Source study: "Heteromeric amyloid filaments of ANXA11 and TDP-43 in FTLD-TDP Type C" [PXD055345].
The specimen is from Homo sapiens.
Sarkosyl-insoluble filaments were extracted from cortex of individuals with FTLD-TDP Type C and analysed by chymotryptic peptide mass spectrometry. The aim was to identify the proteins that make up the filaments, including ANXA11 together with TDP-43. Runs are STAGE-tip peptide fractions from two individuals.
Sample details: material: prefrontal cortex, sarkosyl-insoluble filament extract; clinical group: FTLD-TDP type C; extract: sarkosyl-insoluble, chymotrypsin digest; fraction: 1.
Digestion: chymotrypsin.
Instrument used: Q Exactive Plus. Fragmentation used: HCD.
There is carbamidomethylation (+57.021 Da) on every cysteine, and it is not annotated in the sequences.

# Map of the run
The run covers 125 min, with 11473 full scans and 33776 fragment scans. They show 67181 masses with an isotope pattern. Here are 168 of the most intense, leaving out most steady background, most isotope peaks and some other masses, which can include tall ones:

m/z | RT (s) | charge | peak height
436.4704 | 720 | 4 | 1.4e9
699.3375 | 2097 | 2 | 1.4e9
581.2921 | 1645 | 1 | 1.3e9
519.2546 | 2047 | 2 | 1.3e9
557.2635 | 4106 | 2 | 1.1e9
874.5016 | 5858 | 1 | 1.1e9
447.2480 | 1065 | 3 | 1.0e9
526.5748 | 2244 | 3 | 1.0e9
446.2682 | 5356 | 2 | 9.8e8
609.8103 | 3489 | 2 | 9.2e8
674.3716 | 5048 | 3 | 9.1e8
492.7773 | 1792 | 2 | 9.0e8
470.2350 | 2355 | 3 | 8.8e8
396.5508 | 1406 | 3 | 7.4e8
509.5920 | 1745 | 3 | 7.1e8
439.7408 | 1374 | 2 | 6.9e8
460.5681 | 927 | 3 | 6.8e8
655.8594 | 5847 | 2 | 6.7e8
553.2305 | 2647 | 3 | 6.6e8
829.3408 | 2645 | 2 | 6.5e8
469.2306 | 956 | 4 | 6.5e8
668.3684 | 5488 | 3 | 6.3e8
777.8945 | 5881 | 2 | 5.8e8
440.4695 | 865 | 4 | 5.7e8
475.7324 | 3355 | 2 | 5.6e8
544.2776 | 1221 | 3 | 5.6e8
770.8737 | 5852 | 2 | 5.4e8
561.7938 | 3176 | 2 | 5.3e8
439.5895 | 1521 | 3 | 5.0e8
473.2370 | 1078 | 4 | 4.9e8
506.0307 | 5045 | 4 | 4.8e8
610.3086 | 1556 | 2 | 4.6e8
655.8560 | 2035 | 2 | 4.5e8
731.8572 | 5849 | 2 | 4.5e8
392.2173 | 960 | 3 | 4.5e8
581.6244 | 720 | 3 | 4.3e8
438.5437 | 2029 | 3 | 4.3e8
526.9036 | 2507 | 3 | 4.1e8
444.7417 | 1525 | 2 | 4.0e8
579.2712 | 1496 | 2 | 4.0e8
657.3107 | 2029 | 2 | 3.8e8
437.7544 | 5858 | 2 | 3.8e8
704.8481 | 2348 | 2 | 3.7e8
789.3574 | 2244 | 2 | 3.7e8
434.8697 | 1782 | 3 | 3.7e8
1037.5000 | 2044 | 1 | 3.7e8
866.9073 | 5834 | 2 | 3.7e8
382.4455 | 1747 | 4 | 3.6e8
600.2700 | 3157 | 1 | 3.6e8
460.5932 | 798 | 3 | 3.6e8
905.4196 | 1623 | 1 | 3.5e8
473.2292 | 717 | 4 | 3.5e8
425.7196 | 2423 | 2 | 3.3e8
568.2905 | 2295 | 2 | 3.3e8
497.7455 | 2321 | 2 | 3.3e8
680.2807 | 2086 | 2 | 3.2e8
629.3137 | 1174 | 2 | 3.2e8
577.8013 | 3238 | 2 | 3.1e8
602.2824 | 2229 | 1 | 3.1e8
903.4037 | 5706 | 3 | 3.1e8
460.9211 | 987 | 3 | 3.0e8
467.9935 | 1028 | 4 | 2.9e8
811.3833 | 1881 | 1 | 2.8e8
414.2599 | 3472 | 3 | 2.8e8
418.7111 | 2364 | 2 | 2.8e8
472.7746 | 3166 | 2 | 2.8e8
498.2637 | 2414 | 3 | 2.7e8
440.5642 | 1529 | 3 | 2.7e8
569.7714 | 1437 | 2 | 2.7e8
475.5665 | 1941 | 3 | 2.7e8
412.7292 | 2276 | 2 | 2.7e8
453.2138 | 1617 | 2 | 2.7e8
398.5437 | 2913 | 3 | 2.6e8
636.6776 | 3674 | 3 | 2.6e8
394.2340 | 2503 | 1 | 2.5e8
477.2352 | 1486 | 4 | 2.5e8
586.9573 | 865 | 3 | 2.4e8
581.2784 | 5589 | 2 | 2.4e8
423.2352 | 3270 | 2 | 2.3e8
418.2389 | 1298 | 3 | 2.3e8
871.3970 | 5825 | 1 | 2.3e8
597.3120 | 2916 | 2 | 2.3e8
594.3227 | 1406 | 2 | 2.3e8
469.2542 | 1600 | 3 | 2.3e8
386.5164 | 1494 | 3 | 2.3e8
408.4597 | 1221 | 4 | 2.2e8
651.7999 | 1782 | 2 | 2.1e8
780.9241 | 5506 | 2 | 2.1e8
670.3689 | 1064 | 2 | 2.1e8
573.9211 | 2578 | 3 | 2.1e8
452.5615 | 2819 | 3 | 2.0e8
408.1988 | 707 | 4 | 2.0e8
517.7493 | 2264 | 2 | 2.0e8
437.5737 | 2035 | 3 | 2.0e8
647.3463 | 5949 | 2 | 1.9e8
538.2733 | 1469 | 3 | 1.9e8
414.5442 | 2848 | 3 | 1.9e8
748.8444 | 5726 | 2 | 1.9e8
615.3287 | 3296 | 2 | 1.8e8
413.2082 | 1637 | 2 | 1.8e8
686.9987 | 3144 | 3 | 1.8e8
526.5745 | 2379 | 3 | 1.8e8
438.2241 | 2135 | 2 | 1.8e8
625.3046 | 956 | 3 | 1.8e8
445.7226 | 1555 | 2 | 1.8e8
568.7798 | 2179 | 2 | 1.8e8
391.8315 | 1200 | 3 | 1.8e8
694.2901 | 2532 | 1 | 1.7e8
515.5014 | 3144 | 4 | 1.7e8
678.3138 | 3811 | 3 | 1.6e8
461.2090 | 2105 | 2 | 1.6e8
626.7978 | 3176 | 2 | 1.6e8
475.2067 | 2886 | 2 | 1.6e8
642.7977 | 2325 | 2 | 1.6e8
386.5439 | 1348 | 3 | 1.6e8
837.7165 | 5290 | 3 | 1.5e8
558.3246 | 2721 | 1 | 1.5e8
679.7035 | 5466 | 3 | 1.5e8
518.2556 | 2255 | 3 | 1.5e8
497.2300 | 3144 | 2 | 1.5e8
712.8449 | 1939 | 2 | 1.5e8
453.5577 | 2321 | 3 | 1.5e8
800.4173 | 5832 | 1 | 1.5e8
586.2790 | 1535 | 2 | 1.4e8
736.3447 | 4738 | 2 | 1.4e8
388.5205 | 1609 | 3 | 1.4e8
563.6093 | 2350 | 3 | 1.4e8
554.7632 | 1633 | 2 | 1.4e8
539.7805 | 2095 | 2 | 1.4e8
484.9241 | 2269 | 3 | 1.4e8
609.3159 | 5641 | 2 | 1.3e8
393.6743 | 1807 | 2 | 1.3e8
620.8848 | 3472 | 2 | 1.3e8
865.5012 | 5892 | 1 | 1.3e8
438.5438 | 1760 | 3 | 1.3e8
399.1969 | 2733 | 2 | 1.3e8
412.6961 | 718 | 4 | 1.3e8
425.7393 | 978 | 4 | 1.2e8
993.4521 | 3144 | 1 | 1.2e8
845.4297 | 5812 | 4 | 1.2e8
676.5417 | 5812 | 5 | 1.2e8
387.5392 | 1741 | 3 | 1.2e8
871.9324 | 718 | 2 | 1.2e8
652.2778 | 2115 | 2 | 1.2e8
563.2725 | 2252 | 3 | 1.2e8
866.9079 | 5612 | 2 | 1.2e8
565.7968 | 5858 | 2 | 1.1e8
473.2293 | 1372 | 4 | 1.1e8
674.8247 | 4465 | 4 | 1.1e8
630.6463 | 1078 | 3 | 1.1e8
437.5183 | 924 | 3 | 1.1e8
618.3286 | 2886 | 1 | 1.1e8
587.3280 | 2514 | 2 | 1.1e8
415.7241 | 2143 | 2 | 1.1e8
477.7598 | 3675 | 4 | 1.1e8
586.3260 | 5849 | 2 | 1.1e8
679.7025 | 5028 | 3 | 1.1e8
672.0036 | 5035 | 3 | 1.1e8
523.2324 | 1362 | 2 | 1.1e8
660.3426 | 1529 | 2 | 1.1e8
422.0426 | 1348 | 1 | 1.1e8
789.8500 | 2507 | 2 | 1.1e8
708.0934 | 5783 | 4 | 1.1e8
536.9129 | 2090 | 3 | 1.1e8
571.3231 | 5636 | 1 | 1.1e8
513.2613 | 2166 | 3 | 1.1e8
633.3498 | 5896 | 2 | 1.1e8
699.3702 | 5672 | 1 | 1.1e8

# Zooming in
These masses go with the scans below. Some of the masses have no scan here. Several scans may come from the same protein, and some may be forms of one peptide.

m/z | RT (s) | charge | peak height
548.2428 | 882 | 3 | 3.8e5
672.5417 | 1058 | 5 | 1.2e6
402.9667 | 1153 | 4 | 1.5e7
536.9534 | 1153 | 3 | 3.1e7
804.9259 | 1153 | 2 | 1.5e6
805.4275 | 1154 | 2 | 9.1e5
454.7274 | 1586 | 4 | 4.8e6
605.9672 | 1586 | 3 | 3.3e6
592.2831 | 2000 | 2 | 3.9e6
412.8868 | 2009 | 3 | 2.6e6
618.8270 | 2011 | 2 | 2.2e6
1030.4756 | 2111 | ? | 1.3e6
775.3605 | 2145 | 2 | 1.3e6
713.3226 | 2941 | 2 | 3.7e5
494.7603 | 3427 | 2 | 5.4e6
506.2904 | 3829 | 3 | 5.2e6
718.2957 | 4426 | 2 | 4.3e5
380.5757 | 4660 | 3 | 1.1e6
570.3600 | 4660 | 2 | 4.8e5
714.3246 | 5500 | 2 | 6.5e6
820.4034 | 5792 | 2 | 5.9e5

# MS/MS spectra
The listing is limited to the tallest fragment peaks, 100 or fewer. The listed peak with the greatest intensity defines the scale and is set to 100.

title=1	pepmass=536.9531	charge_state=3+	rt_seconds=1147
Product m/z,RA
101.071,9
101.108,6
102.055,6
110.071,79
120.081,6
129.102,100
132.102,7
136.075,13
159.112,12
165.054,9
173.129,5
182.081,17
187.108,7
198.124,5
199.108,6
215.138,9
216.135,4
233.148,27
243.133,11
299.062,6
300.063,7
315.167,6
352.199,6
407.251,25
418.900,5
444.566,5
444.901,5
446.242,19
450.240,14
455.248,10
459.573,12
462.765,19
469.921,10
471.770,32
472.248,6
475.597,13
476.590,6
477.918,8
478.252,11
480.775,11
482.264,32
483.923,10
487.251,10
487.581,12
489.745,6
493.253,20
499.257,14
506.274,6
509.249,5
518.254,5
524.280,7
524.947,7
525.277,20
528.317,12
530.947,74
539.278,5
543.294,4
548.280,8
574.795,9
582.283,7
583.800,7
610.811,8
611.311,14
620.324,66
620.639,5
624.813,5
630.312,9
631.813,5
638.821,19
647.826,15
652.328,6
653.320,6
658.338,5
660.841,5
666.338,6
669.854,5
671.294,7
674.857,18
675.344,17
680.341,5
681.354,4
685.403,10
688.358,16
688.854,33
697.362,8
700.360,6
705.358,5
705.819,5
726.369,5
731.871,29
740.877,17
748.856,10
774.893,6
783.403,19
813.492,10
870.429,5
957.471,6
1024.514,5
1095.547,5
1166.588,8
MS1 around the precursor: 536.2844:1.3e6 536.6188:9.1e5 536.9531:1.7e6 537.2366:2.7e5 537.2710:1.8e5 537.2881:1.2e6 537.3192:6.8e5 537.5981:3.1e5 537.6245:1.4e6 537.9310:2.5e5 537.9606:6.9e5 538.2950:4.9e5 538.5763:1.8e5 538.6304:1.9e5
Annotated peaks:
imm(Q): 101.071
a1: 101.108
imm(E): 102.055
imm(H): 110.071
y1: 132.102
internal SV-CO: 159.112
internal SV: 187.108
b2-H2O: 198.124
b2-NH3: 199.108
y2-H2O: 215.138
b2: 216.135
y2: 233.148
internal SVQ: 315.167
y3-H2O: 352.199
y9-H2O++: 446.242
y9++: 455.248
y5-H2O: 506.274
y5: 524.280
precursor-H2O+++: 530.947
y11-H2O++: 539.278
b11++: 543.294
y11++: 548.280
y12-H2O++: 574.795
y12++: 583.800
y6: 611.311
b13++: 620.324
y13-H2O++: 638.821
y13++: 647.826
b14-NH3++: 680.341
y14-H2O++: 688.358
b14++: 688.854
y14++: 697.362
b7: 700.360
y15-H2O++: 731.871
y15++: 740.877
y11: 1095.547
y12: 1166.588
Proposed sequence: KSVQAGEARASPGHTL
Estimated confidence: 99%
Protein: Glycogenin-2 (GYG2, O15488)

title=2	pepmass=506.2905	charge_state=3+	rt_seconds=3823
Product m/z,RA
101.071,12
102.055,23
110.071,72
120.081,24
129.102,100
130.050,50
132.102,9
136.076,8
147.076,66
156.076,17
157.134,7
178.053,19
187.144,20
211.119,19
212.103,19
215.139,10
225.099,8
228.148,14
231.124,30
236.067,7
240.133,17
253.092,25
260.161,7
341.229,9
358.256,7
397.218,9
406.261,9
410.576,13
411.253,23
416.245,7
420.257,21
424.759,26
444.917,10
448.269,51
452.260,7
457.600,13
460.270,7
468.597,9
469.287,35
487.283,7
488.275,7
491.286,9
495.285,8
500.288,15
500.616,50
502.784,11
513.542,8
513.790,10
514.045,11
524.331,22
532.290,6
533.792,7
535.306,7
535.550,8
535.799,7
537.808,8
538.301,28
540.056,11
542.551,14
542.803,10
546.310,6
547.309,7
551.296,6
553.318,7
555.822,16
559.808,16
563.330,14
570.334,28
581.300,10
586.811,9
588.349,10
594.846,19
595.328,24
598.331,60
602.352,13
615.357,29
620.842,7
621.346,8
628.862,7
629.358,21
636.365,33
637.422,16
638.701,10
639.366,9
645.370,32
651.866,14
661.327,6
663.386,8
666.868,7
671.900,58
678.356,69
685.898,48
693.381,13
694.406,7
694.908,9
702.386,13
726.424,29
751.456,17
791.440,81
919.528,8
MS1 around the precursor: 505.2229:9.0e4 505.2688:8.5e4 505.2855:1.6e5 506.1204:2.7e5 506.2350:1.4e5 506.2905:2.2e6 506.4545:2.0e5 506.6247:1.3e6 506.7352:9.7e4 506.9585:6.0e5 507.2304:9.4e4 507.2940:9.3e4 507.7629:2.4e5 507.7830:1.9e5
Annotated peaks:
imm(Q): 101.071
imm(E): 102.055
imm(F): 120.081
y1-NH3: 130.050
y1: 147.076
b2-NH3: 211.119
b2: 228.148
y2: 260.161
b3: 341.229
b7-H2O++: 411.253
b7++: 420.257
b4-NH3: 452.260
y7++: 460.270
b4: 469.287
precursor-H2O+++: 500.288
precursor-NH3+++: 500.616
internal LDRF: 532.290
b9-NH3++: 547.309
b9++: 555.822
y4: 563.330
a5: 570.334
b5-NH3: 581.300
b5: 598.331
b10-NH3++: 620.842
b10-NH3++ isotope: 621.346
b10++: 629.358
y5-NH3: 661.327
y5: 678.356
b11++: 685.898
b6: 726.424
y6: 791.440
y7: 919.528
Proposed sequence: ARIQEKLDRFLQ
Estimated confidence: 99%
Protein: Glycogenin-2 (GYG2, O15488)

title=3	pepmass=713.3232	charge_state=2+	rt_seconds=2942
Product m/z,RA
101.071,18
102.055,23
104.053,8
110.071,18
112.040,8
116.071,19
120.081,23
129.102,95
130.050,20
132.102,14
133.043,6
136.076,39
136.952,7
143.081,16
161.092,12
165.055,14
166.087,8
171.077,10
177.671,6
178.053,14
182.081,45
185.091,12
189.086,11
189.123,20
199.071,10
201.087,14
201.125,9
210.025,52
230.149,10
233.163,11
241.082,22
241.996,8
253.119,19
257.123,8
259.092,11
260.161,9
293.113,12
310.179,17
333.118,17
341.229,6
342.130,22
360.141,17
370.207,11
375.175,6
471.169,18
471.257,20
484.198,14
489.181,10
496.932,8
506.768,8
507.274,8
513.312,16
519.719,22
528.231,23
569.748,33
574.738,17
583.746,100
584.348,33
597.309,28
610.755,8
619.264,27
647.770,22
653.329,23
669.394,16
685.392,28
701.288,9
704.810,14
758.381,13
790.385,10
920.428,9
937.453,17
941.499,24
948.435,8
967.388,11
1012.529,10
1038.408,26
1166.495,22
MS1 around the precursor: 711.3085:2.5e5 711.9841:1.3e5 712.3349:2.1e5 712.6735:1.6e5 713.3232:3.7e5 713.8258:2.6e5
Annotated peaks:
imm(Q): 101.071
a1: 102.055
imm(H): 110.071
imm(F): 120.081
b1: 130.050
y1: 132.102
y2: 189.123
b2-H2O: 241.082
internal GAQ: 257.123
b2: 259.092
y3: 260.161
b3-H2O: 342.130
b3: 360.141
y4-H2O: 370.207
b4-H2O: 471.169
b8++: 484.198
b4: 489.181
b9++: 519.719
b10-H2O++: 574.738
b10++: 583.746
b11-NH3++: 610.755
b11++: 619.264
b12++: 647.770
y7: 653.329
precursor-NH3++: 704.810
y8: 790.385
y9-NH3: 920.428
y9: 937.453
b8: 967.388
b9: 1038.408
b10: 1166.495
Proposed sequence: [Acetyl]-SETEFHHGAQAGL
Estimated confidence: 99%
Protein: Glycogenin-2 (GYG2, O15488)

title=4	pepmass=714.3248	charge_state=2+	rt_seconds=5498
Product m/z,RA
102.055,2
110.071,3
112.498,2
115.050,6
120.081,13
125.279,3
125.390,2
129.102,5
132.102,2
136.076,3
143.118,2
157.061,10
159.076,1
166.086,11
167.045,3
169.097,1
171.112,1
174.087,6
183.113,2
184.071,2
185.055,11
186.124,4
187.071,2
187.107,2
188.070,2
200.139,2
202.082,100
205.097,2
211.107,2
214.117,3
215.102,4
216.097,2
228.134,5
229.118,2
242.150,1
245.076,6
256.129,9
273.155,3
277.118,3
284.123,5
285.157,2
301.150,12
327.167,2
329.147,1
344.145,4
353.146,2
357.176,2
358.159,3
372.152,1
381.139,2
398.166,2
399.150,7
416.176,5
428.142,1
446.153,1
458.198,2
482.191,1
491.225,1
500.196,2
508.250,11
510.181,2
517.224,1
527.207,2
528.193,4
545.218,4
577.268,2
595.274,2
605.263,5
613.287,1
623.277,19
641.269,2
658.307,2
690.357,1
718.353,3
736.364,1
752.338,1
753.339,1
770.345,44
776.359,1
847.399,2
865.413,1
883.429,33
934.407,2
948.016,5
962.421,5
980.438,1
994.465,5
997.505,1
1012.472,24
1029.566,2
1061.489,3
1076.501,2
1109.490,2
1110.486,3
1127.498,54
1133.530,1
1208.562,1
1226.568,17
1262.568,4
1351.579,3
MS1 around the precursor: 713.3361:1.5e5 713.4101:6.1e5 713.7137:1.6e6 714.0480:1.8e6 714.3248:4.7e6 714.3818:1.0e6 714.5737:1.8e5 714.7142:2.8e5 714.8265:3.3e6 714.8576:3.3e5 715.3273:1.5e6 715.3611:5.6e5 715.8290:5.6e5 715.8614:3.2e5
Annotated peaks:
imm(E): 102.055
imm(F): 120.081
internal GE-CO: 159.076
y1: 166.086
a2: 174.087
b2-H2O: 184.071
b2-NH3: 185.055
internal NV-CO: 186.124
internal GE: 187.071
internal VD-CO: 187.107
b2: 202.082
internal NV: 214.117
internal VD: 215.102
internal DE: 245.076
a3: 273.155
y2-H2O: 277.118
b3-NH3: 284.123
b3: 301.150
internal NVD: 329.147
internal VDE: 344.145
internal DEL: 358.159
b4-H2O: 398.166
b4-NH3: 399.150
b4: 416.176
internal DRGE: 458.198
y4-NH3: 491.225
y4: 508.250
a5: 517.224
b5-H2O: 527.207
b5-NH3: 528.193
b5: 545.218
y5-H2O: 605.263
y5: 623.277
b6: 658.307
y6-H2O: 752.338
y6: 770.345
y7-H2O: 865.413
y7: 883.429
y8-H2O: 994.465
y8: 1012.472
b9: 1076.501
y9-H2O: 1109.490
y9-H2O isotope: 1110.486
y9: 1127.498
b10: 1133.530
y10-H2O: 1208.562
y10: 1226.568
b11: 1262.568
Proposed sequence: SNVDELFDRGEF
Estimated confidence: 99%
Protein: Glycogenin-2 (GYG2, O15488)

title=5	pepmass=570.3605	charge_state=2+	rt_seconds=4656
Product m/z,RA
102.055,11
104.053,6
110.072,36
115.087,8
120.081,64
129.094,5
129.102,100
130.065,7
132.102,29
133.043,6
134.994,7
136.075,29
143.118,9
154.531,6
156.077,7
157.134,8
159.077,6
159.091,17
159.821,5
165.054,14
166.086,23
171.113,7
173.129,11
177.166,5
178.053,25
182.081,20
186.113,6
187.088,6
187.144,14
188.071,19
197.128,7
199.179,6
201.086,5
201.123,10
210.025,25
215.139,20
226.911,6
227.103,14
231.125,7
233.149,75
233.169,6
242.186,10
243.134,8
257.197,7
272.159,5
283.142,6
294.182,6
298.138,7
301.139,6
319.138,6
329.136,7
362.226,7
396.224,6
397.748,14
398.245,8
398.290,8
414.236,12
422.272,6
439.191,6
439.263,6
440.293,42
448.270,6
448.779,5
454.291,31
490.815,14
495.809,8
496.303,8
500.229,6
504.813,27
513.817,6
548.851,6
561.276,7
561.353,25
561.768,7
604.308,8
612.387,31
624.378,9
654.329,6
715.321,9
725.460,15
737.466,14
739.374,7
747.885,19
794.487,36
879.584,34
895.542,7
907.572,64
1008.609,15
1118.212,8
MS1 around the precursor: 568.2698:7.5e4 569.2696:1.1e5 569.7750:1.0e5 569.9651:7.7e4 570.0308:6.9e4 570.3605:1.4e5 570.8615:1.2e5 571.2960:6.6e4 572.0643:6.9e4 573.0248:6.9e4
Annotated peaks:
imm(E): 102.055
y1: 132.102
y2-H2O: 215.139
y2: 233.149
b2: 242.186
internal GLT: 272.159
b7++: 397.748
b3: 398.290
b8++: 454.291
b9-H2O++: 495.809
b9-NH3++: 496.303
b9++: 504.813
y9++: 513.817
precursor-H2O++: 561.353
b5: 624.378
b6: 737.466
b7: 794.487
b8: 907.572
Proposed sequence: LKRPELGLTL
Estimated confidence: 99%
Protein: Glycogenin-2 (GYG2, O15488)

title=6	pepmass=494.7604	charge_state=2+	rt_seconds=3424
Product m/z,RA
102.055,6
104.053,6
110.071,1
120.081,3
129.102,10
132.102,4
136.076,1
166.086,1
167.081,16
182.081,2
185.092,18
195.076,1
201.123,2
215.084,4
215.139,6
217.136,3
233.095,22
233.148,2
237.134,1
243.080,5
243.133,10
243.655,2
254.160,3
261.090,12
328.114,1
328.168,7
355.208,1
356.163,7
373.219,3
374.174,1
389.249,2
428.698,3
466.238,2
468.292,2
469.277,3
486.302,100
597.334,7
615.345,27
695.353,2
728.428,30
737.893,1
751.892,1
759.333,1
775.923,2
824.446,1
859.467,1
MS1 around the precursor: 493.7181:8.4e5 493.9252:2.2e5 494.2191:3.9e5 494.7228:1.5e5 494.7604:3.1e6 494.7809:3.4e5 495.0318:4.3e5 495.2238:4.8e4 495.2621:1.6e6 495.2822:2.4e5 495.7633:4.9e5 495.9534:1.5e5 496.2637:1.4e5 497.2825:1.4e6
Annotated peaks:
a1: 102.055
imm(M): 104.053
y1: 132.102
y2-H2O: 215.139
a2: 233.095
y2: 233.148
b2-H2O: 243.080
internal IE: 243.133
y4++: 243.655
internal PR: 254.160
b2: 261.090
internal PRT: 355.208
b3-H2O: 356.163
b3: 374.174
y3: 389.249
y4-H2O: 468.292
y4-NH3: 469.277
y4: 486.302
y5-H2O: 597.334
y5: 615.345
y6: 728.428
y7: 859.467
Proposed sequence: EMIEPRTL
Estimated confidence: 99%
Protein: Small ribosomal subunit protein uS9 (RPS16, P62249)

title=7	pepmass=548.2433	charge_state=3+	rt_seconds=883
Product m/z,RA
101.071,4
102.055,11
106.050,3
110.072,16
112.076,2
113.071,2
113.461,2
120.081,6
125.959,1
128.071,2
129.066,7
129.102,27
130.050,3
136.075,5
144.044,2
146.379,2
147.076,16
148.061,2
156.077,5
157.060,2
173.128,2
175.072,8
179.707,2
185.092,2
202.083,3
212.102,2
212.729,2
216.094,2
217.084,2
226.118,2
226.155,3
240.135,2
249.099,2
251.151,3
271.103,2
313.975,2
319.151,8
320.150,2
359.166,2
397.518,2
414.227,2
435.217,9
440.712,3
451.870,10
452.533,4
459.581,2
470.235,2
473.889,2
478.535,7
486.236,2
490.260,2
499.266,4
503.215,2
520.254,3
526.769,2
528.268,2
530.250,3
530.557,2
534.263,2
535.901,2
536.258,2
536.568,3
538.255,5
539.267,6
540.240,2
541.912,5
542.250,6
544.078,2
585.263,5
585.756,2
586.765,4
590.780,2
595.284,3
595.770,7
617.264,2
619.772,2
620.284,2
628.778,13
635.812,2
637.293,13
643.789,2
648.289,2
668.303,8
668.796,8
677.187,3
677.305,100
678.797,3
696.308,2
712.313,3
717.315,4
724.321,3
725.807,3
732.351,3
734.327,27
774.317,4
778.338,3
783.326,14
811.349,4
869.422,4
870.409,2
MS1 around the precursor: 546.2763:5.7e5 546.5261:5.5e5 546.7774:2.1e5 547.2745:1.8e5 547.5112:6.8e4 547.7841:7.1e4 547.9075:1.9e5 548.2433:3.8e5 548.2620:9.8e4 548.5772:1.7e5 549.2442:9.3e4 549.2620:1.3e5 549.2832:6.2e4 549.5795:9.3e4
Annotated peaks:
imm(Y): 136.075
a2: 147.076
b2-H2O: 157.060
b2: 175.072
internal PS: 185.092
internal SN: 202.083
internal NP: 212.102
b3-H2O: 271.103
y5++: 319.151
internal SRD: 359.166
y12+++: 451.870
b10++: 503.215
y4: 540.240
y10++: 585.263
y11-H2O++: 619.772
y11++: 628.778
y5: 637.293
y12-H2O++: 668.303
y12-NH3++: 668.796
y12++: 677.305
y6: 724.321
y13-NH3++: 725.807
y13++: 734.327
Proposed sequence: SSNPSSRDSSPSRDY selected as M+1
Estimated confidence: 99%
Protein: Microtubule-associated serine/threonine-protein kinase 1 (MAST1, Q9Y2H9)

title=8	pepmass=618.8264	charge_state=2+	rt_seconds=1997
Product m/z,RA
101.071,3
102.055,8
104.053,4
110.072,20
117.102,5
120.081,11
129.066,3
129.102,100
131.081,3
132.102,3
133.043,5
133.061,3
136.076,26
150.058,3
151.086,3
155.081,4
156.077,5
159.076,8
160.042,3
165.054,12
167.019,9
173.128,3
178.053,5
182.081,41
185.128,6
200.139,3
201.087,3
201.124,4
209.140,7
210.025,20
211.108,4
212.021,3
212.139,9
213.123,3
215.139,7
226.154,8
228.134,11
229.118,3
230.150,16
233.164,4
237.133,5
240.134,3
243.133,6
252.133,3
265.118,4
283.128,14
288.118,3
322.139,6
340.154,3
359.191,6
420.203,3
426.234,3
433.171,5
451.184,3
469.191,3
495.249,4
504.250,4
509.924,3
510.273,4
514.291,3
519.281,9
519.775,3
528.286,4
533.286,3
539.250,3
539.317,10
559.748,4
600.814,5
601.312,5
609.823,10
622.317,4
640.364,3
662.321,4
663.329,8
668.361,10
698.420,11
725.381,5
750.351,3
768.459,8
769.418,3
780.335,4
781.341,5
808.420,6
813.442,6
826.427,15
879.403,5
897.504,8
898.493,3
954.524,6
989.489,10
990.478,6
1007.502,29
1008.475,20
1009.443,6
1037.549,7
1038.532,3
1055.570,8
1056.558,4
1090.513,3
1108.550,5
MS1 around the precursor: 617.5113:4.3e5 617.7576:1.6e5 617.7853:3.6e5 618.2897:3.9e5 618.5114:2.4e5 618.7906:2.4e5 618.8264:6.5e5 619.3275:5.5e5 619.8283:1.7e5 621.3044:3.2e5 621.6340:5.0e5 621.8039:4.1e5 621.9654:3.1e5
Annotated peaks:
imm(E): 102.055
imm(Y): 136.076
y1: 182.081
b2-H2O: 212.139
b2-NH3: 213.123
b2: 230.150
y2-H2O: 265.118
y2: 283.128
internal EGT: 288.118
y3-H2O: 322.139
internal PKEA: 426.234
y4-H2O: 451.184
y4: 469.191
y9-H2O++: 495.249
y9++: 504.250
b10-H2O++: 519.281
b10-NH3++: 519.775
b10++: 528.286
internal PKEAI: 539.317
precursor-H2O++: 609.823
internal PKEAIE: 668.361
b7: 768.459
b8: 897.504
b9: 954.524
y9-H2O: 989.489
y9-NH3: 990.478
y9: 1007.502
b10: 1055.570
y10: 1108.550
Proposed sequence: KTPKEAIEGTY
Estimated confidence: 99%
Protein: Small ribosomal subunit protein uS17 (RPS11, P62280)

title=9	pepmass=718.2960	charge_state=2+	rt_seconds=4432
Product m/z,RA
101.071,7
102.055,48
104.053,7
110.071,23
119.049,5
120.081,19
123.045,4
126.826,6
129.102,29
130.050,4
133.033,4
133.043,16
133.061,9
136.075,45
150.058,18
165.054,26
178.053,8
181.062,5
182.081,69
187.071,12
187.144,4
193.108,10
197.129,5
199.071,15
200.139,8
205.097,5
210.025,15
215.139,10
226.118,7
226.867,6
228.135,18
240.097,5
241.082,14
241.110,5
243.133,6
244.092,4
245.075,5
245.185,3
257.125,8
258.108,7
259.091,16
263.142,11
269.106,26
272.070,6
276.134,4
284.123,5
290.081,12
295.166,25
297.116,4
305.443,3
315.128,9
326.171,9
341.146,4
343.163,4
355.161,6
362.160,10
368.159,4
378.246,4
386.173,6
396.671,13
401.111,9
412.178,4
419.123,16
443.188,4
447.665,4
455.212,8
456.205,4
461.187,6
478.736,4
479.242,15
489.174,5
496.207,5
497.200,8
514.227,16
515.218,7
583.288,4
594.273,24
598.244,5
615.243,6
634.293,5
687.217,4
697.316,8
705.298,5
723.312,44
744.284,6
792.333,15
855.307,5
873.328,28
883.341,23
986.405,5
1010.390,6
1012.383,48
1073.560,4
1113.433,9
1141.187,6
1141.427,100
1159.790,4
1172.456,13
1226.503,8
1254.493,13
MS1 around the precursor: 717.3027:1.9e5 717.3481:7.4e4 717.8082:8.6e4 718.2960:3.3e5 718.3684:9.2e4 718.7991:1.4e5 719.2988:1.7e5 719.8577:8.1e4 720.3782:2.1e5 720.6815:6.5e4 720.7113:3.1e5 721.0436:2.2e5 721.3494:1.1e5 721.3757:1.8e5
Annotated peaks:
imm(E): 102.055
imm(M): 104.053
imm(H): 110.071
imm(C(cam)): 133.043
imm(Y): 136.075
y1: 182.081
a2: 241.110
b2: 269.106
y2: 295.166
internal PLD: 326.171
b6++: 362.160
internal ECE-H2O: 401.111
internal ECE: 419.123
internal PLDE: 455.212
b4: 479.242
b5: 594.273
internal PLDEC: 615.243
b6-H2O: 705.298
b6: 723.312
internal PLDECE: 744.284
b7: 883.341
b8: 1012.383
a9: 1113.433
b9: 1141.427
Proposed sequence: HMPLDECEELY
Estimated confidence: 99%
Protein: Calcium-independent phospholipase A2-gamma (PNPLA8, Q9NP80)

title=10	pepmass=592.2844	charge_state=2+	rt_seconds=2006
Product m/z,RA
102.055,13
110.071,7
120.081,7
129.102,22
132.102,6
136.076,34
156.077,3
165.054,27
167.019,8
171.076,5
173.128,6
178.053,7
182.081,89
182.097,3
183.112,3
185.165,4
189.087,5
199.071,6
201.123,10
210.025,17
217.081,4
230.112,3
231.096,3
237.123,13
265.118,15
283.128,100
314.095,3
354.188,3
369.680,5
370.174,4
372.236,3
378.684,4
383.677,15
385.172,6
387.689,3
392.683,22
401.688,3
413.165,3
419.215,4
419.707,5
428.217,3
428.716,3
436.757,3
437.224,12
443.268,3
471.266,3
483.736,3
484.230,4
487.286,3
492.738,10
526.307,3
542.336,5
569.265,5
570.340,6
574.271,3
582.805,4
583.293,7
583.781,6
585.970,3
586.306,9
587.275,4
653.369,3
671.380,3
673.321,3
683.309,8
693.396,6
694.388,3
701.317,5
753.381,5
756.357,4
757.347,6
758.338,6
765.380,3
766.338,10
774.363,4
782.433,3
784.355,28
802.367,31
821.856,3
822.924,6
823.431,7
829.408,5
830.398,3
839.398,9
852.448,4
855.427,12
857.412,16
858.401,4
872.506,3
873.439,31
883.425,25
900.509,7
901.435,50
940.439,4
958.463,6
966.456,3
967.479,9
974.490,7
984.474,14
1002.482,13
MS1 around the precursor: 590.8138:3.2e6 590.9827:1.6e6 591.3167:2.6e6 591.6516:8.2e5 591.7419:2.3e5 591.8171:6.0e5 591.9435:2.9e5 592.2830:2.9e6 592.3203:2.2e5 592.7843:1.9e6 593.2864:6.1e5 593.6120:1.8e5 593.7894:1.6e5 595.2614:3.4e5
Annotated peaks:
a1: 102.055
imm(Y): 136.076
internal TV-CO: 173.128
y1: 182.081
internal TV-H2O: 183.112
a2: 189.087
b2-H2O: 199.071
internal TV: 201.123
b2: 217.081
y2-H2O: 265.118
y2: 283.128
b3-H2O: 314.095
b7-H2O++: 392.683
b7++: 401.688
b4-H2O: 413.165
internal VRNT: 471.266
b9-H2O++: 492.738
b5-H2O: 569.265
b5: 587.275
a6: 673.321
b6-H2O: 683.309
b6: 701.317
y6: 753.381
b7-H2O: 784.355
b7: 802.367
y7: 852.448
a8: 873.439
b8-H2O: 883.425
b8: 901.435
y8: 967.479
a9: 974.490
b9-H2O: 984.474
b9: 1002.482
Proposed sequence: ESDVRNTVTY
Estimated confidence: 99%
Protein: Calcium-independent phospholipase A2-gamma (PNPLA8, Q9NP80)

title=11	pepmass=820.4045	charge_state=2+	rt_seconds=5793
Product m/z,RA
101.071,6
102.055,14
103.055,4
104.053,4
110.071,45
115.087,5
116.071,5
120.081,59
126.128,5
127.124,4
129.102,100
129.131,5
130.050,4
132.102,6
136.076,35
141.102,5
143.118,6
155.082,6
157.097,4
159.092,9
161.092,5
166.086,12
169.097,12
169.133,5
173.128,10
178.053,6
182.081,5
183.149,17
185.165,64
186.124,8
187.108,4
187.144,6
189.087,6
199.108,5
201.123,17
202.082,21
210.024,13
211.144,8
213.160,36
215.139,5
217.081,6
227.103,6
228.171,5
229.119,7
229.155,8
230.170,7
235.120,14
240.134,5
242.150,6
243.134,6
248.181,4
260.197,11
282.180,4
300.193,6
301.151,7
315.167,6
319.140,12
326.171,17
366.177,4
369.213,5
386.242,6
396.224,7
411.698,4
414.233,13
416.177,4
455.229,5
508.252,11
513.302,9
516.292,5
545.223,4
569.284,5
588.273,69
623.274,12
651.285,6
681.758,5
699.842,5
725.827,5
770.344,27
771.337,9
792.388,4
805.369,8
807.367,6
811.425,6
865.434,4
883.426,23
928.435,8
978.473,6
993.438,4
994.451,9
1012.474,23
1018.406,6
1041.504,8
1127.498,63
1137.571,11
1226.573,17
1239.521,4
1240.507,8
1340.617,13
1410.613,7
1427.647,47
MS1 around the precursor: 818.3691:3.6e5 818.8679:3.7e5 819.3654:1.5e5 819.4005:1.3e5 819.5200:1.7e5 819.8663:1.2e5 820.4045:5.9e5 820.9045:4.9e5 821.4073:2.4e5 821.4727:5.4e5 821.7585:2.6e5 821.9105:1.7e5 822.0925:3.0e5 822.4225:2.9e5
Compared with scan 4, the neutral mass is about 212.16 Da heavier. Recurring here: that scan's y1, y4, y5, y6, y7, y8, y9 and y10. Shifted by that mass: scan 4's b2 to 414.233 (b4 here), b3 to 513.302 (b5 here).
Annotated peaks:
imm(E): 102.055
imm(F): 120.081
y1: 166.086
a2: 185.165
b2: 213.160
b3-H2O: 282.180
b3: 300.193
internal SNV: 301.151
internal LSN: 315.167
a4: 386.242
b4-H2O: 396.224
b4: 414.233
internal SNVD: 416.177
y4: 508.252
b5: 513.302
y5: 623.274
y6: 770.344
y7-H2O: 865.434
y7: 883.426
y8-H2O: 994.451
y8: 1012.474
y9: 1127.498
y10: 1226.573
y11: 1340.617
y12-NH3: 1410.613
y12: 1427.647
Proposed sequence: VLSNVDELFDRGEF
Estimated confidence: 99%
Protein: Glycogenin-2 (GYG2, O15488)

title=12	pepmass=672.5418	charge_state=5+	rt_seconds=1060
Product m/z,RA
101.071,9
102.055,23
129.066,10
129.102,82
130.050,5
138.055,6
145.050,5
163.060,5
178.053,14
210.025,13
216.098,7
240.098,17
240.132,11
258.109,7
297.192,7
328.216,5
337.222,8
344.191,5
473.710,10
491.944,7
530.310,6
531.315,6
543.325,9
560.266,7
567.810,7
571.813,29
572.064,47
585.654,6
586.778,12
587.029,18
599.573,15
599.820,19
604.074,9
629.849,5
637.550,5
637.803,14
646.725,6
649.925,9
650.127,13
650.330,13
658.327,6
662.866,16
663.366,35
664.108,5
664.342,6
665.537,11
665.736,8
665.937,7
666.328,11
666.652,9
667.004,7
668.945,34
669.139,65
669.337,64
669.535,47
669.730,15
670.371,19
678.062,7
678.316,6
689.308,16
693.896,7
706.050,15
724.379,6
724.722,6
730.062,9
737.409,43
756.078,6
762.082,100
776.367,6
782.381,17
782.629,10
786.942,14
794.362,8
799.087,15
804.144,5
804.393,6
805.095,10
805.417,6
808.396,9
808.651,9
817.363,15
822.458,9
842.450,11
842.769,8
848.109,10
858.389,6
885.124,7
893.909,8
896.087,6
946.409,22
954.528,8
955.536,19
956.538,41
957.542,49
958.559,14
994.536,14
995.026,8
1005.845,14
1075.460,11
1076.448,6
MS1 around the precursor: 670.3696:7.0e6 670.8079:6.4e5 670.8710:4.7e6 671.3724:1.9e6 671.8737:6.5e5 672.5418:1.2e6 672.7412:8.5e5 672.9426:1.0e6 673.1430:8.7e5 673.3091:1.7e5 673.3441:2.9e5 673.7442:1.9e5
Annotated peaks:
imm(Q): 101.071
imm(E): 102.055
internal PAK: 297.192
y5-H2O++: 328.216
y5++: 337.222
b3: 344.191
b8++: 473.710
y12+++: 491.944
b5: 560.266
y10++: 629.849
y17+++: 663.366
precursor-H2O^5: 668.945
precursor-NH3^5: 669.139
precursor-NH3^5 isotope: 669.337
precursor-NH3^5 2nd isotope: 669.535
precursor-NH3^5 3rd isotope: 669.730
b6: 689.308
y11++: 693.896
y18+++: 706.050
y12++: 737.409
y20+++: 762.082
y13++: 786.942
b14++: 794.362
y21+++: 805.095
b7: 817.363
y14++: 822.458
y22+++: 848.109
b15++: 858.389
b16++: 893.909
b24+++: 896.087
b8: 946.409
y17++: 994.536
y26+++: 1005.845
b9: 1075.460
Proposed sequence: KSQSEEQEEPAKTDQAVSKDRNAEEKKRL
Estimated confidence: 99%
Protein: Calcium-independent phospholipase A2-gamma (PNPLA8, Q9NP80)

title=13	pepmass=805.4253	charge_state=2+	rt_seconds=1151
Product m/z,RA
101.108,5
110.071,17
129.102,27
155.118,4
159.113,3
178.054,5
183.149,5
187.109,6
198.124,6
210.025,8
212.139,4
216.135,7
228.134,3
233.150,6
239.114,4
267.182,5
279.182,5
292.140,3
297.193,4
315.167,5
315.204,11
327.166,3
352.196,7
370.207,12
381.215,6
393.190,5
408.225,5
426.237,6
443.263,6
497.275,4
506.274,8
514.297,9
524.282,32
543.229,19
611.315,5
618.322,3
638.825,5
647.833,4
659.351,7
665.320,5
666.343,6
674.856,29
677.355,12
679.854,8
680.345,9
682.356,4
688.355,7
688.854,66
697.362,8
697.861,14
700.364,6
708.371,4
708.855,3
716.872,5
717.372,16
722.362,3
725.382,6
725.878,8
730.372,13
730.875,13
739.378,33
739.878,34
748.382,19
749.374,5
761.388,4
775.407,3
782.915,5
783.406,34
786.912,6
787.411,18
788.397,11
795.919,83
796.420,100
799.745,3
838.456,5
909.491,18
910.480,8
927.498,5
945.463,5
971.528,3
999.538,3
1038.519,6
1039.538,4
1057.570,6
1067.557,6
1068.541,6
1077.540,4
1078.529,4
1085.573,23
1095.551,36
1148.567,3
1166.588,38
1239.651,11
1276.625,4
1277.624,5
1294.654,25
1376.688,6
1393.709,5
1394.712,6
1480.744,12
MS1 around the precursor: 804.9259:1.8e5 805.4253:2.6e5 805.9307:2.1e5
Annotated peaks:
a1: 101.108
imm(H): 110.071
internal SV-CO: 159.113
internal SV: 187.109
b2-H2O: 198.124
b2: 216.135
internal VQ: 228.134
y2: 233.150
internal HT: 239.114
internal PGH: 292.140
b3-H2O: 297.193
internal SVQ: 315.167
b3: 315.204
y3-H2O: 352.196
y3: 370.207
internal PGHT: 393.190
b4-NH3: 426.237
b4: 443.263
b5-NH3: 497.275
y5-H2O: 506.274
b5: 514.297
y5: 524.282
y6: 611.315
y13-H2O++: 638.825
y13++: 647.833
b14-H2O++: 679.854
b14-NH3++: 680.345
y7: 682.356
y14-H2O++: 688.355
b14++: 688.854
y14++: 697.362
y14++ isotope: 697.861
b7: 700.364
b15-H2O++: 730.372
b15-NH3++: 730.875
b15++: 739.378
b15++ isotope: 739.878
precursor-H2O++: 795.919
precursor-NH3++: 796.420
y8: 838.456
y9: 909.491
b9-NH3: 910.480
b9: 927.498
y10: 1038.519
a11: 1057.570
b11-H2O: 1067.557
b11-NH3: 1068.541
y11-H2O: 1077.540
y11-NH3: 1078.529
b11: 1085.573
y11: 1095.551
y12-H2O: 1148.567
y12: 1166.588
b13: 1239.651
y13-H2O: 1276.625
y13-NH3: 1277.624
y13: 1294.654
b14: 1376.688
y14: 1393.709
y14 isotope: 1394.712
y15: 1480.744
Proposed sequence: KSVQAGEARASPGHTL selected as M+1
Estimated confidence: 99%
Protein: Glycogenin-2 (GYG2, O15488)

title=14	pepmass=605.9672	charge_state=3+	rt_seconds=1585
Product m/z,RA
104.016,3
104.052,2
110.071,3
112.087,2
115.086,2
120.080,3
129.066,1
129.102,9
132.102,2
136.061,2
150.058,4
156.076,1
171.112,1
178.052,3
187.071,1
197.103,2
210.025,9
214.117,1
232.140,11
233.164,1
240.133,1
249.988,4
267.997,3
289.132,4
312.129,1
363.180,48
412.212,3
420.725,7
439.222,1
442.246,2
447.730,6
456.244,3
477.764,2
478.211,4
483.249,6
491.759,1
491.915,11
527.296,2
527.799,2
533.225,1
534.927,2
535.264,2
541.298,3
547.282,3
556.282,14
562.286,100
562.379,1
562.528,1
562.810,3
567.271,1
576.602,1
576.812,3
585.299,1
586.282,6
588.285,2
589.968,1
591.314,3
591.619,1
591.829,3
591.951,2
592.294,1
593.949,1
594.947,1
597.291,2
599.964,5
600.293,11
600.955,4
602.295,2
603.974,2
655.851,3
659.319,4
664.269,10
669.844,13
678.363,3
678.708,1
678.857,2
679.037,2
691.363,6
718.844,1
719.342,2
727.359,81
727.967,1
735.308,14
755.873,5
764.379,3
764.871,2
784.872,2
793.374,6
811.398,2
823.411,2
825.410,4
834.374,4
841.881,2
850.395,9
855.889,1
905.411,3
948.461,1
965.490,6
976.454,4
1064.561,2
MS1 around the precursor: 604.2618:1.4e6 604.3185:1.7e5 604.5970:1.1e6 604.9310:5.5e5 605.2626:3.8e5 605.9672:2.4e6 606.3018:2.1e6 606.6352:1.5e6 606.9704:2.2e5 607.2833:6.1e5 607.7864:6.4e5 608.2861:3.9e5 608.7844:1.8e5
Annotated peaks:
imm(M): 104.052
imm(R-NH3): 112.087
internal AG: 129.066
y1: 150.058
internal AV: 171.112
internal GE: 187.071
b2: 214.117
y2-NH3: 289.132
y3: 363.180
b7-NH3++: 412.212
b7++: 420.725
b8-NH3++: 447.730
b8++: 456.244
y4: 478.211
b9-NH3++: 483.249
b9++: 491.759
y14+++: 491.915
y15+++: 534.927
y15+++ isotope: 535.264
b10++: 541.298
b11++: 576.812
precursor-H2O+++: 599.964
precursor-NH3+++: 600.293
y12++: 602.295
y13++: 659.319
y6: 664.269
b13++: 669.844
b14-NH3++: 718.844
b14-NH3++ isotope: 719.342
b14++: 727.359
y7: 735.308
b15++: 755.873
y15-NH3++: 793.374
b7-NH3: 823.411
b16-NH3++: 825.410
y8: 834.374
y16-NH3++: 850.395
y9: 905.411
b9-NH3: 965.490
y10: 976.454
b10-NH3: 1064.561
Proposed sequence: VNERNARAAVAGEDGRM
Estimated confidence: 99%
Protein: Heterogeneous nuclear ribonucleoproteins C1/C2 (HNRNPC, P07910)

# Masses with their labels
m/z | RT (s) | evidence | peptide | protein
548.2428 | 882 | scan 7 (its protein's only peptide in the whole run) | SSNPSSRDSSPSRDY selected as M+1 | MAST1 (rests on one peptide)
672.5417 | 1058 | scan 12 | KSQSEEQEEPAKTDQAVSKDRNAEEKKRL | PNPLA8
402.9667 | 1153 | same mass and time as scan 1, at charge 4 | KSVQAGEARASPGHTL | GYG2
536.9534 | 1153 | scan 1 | KSVQAGEARASPGHTL | GYG2
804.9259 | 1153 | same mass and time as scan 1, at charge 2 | KSVQAGEARASPGHTL | GYG2
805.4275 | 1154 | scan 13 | KSVQAGEARASPGHTL selected as M+1 | GYG2
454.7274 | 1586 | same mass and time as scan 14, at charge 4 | VNERNARAAVAGEDGRM | HNRNPC
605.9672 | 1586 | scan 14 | VNERNARAAVAGEDGRM | HNRNPC
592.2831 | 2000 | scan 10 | ESDVRNTVTY | PNPLA8
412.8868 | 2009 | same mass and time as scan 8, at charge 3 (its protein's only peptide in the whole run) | KTPKEAIEGTY | RPS11 (rests on one peptide)
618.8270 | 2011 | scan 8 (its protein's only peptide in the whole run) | KTPKEAIEGTY | RPS11 (rests on one peptide)
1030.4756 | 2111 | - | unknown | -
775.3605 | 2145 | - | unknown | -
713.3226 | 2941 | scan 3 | [Acetyl]-SETEFHHGAQAGL | GYG2
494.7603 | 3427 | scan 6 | EMIEPRTL | RPS16
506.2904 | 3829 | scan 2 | ARIQEKLDRFLQ | GYG2
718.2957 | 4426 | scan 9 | HMPLDECEELY | PNPLA8
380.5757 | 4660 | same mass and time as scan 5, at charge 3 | LKRPELGLTL | GYG2
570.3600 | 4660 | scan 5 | LKRPELGLTL | GYG2
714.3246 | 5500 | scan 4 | SNVDELFDRGEF | GYG2
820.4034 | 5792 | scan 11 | VLSNVDELFDRGEF | GYG2

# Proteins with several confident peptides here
- Scans 1, 2, 3, 4, 5, 11 and 13: 6 peptides of Glycogenin-2 (GYG2, O15488). These scans cover residues 2-14, 108-117, 140-153, 296-311 and 490-501 of its 501 residues.
- Scans 9, 10 and 12: 3 peptides of Calcium-independent phospholipase A2-gamma (PNPLA8, Q9NP80). These scans cover residues 318-346, 496-506 and 664-673 of its 782 residues.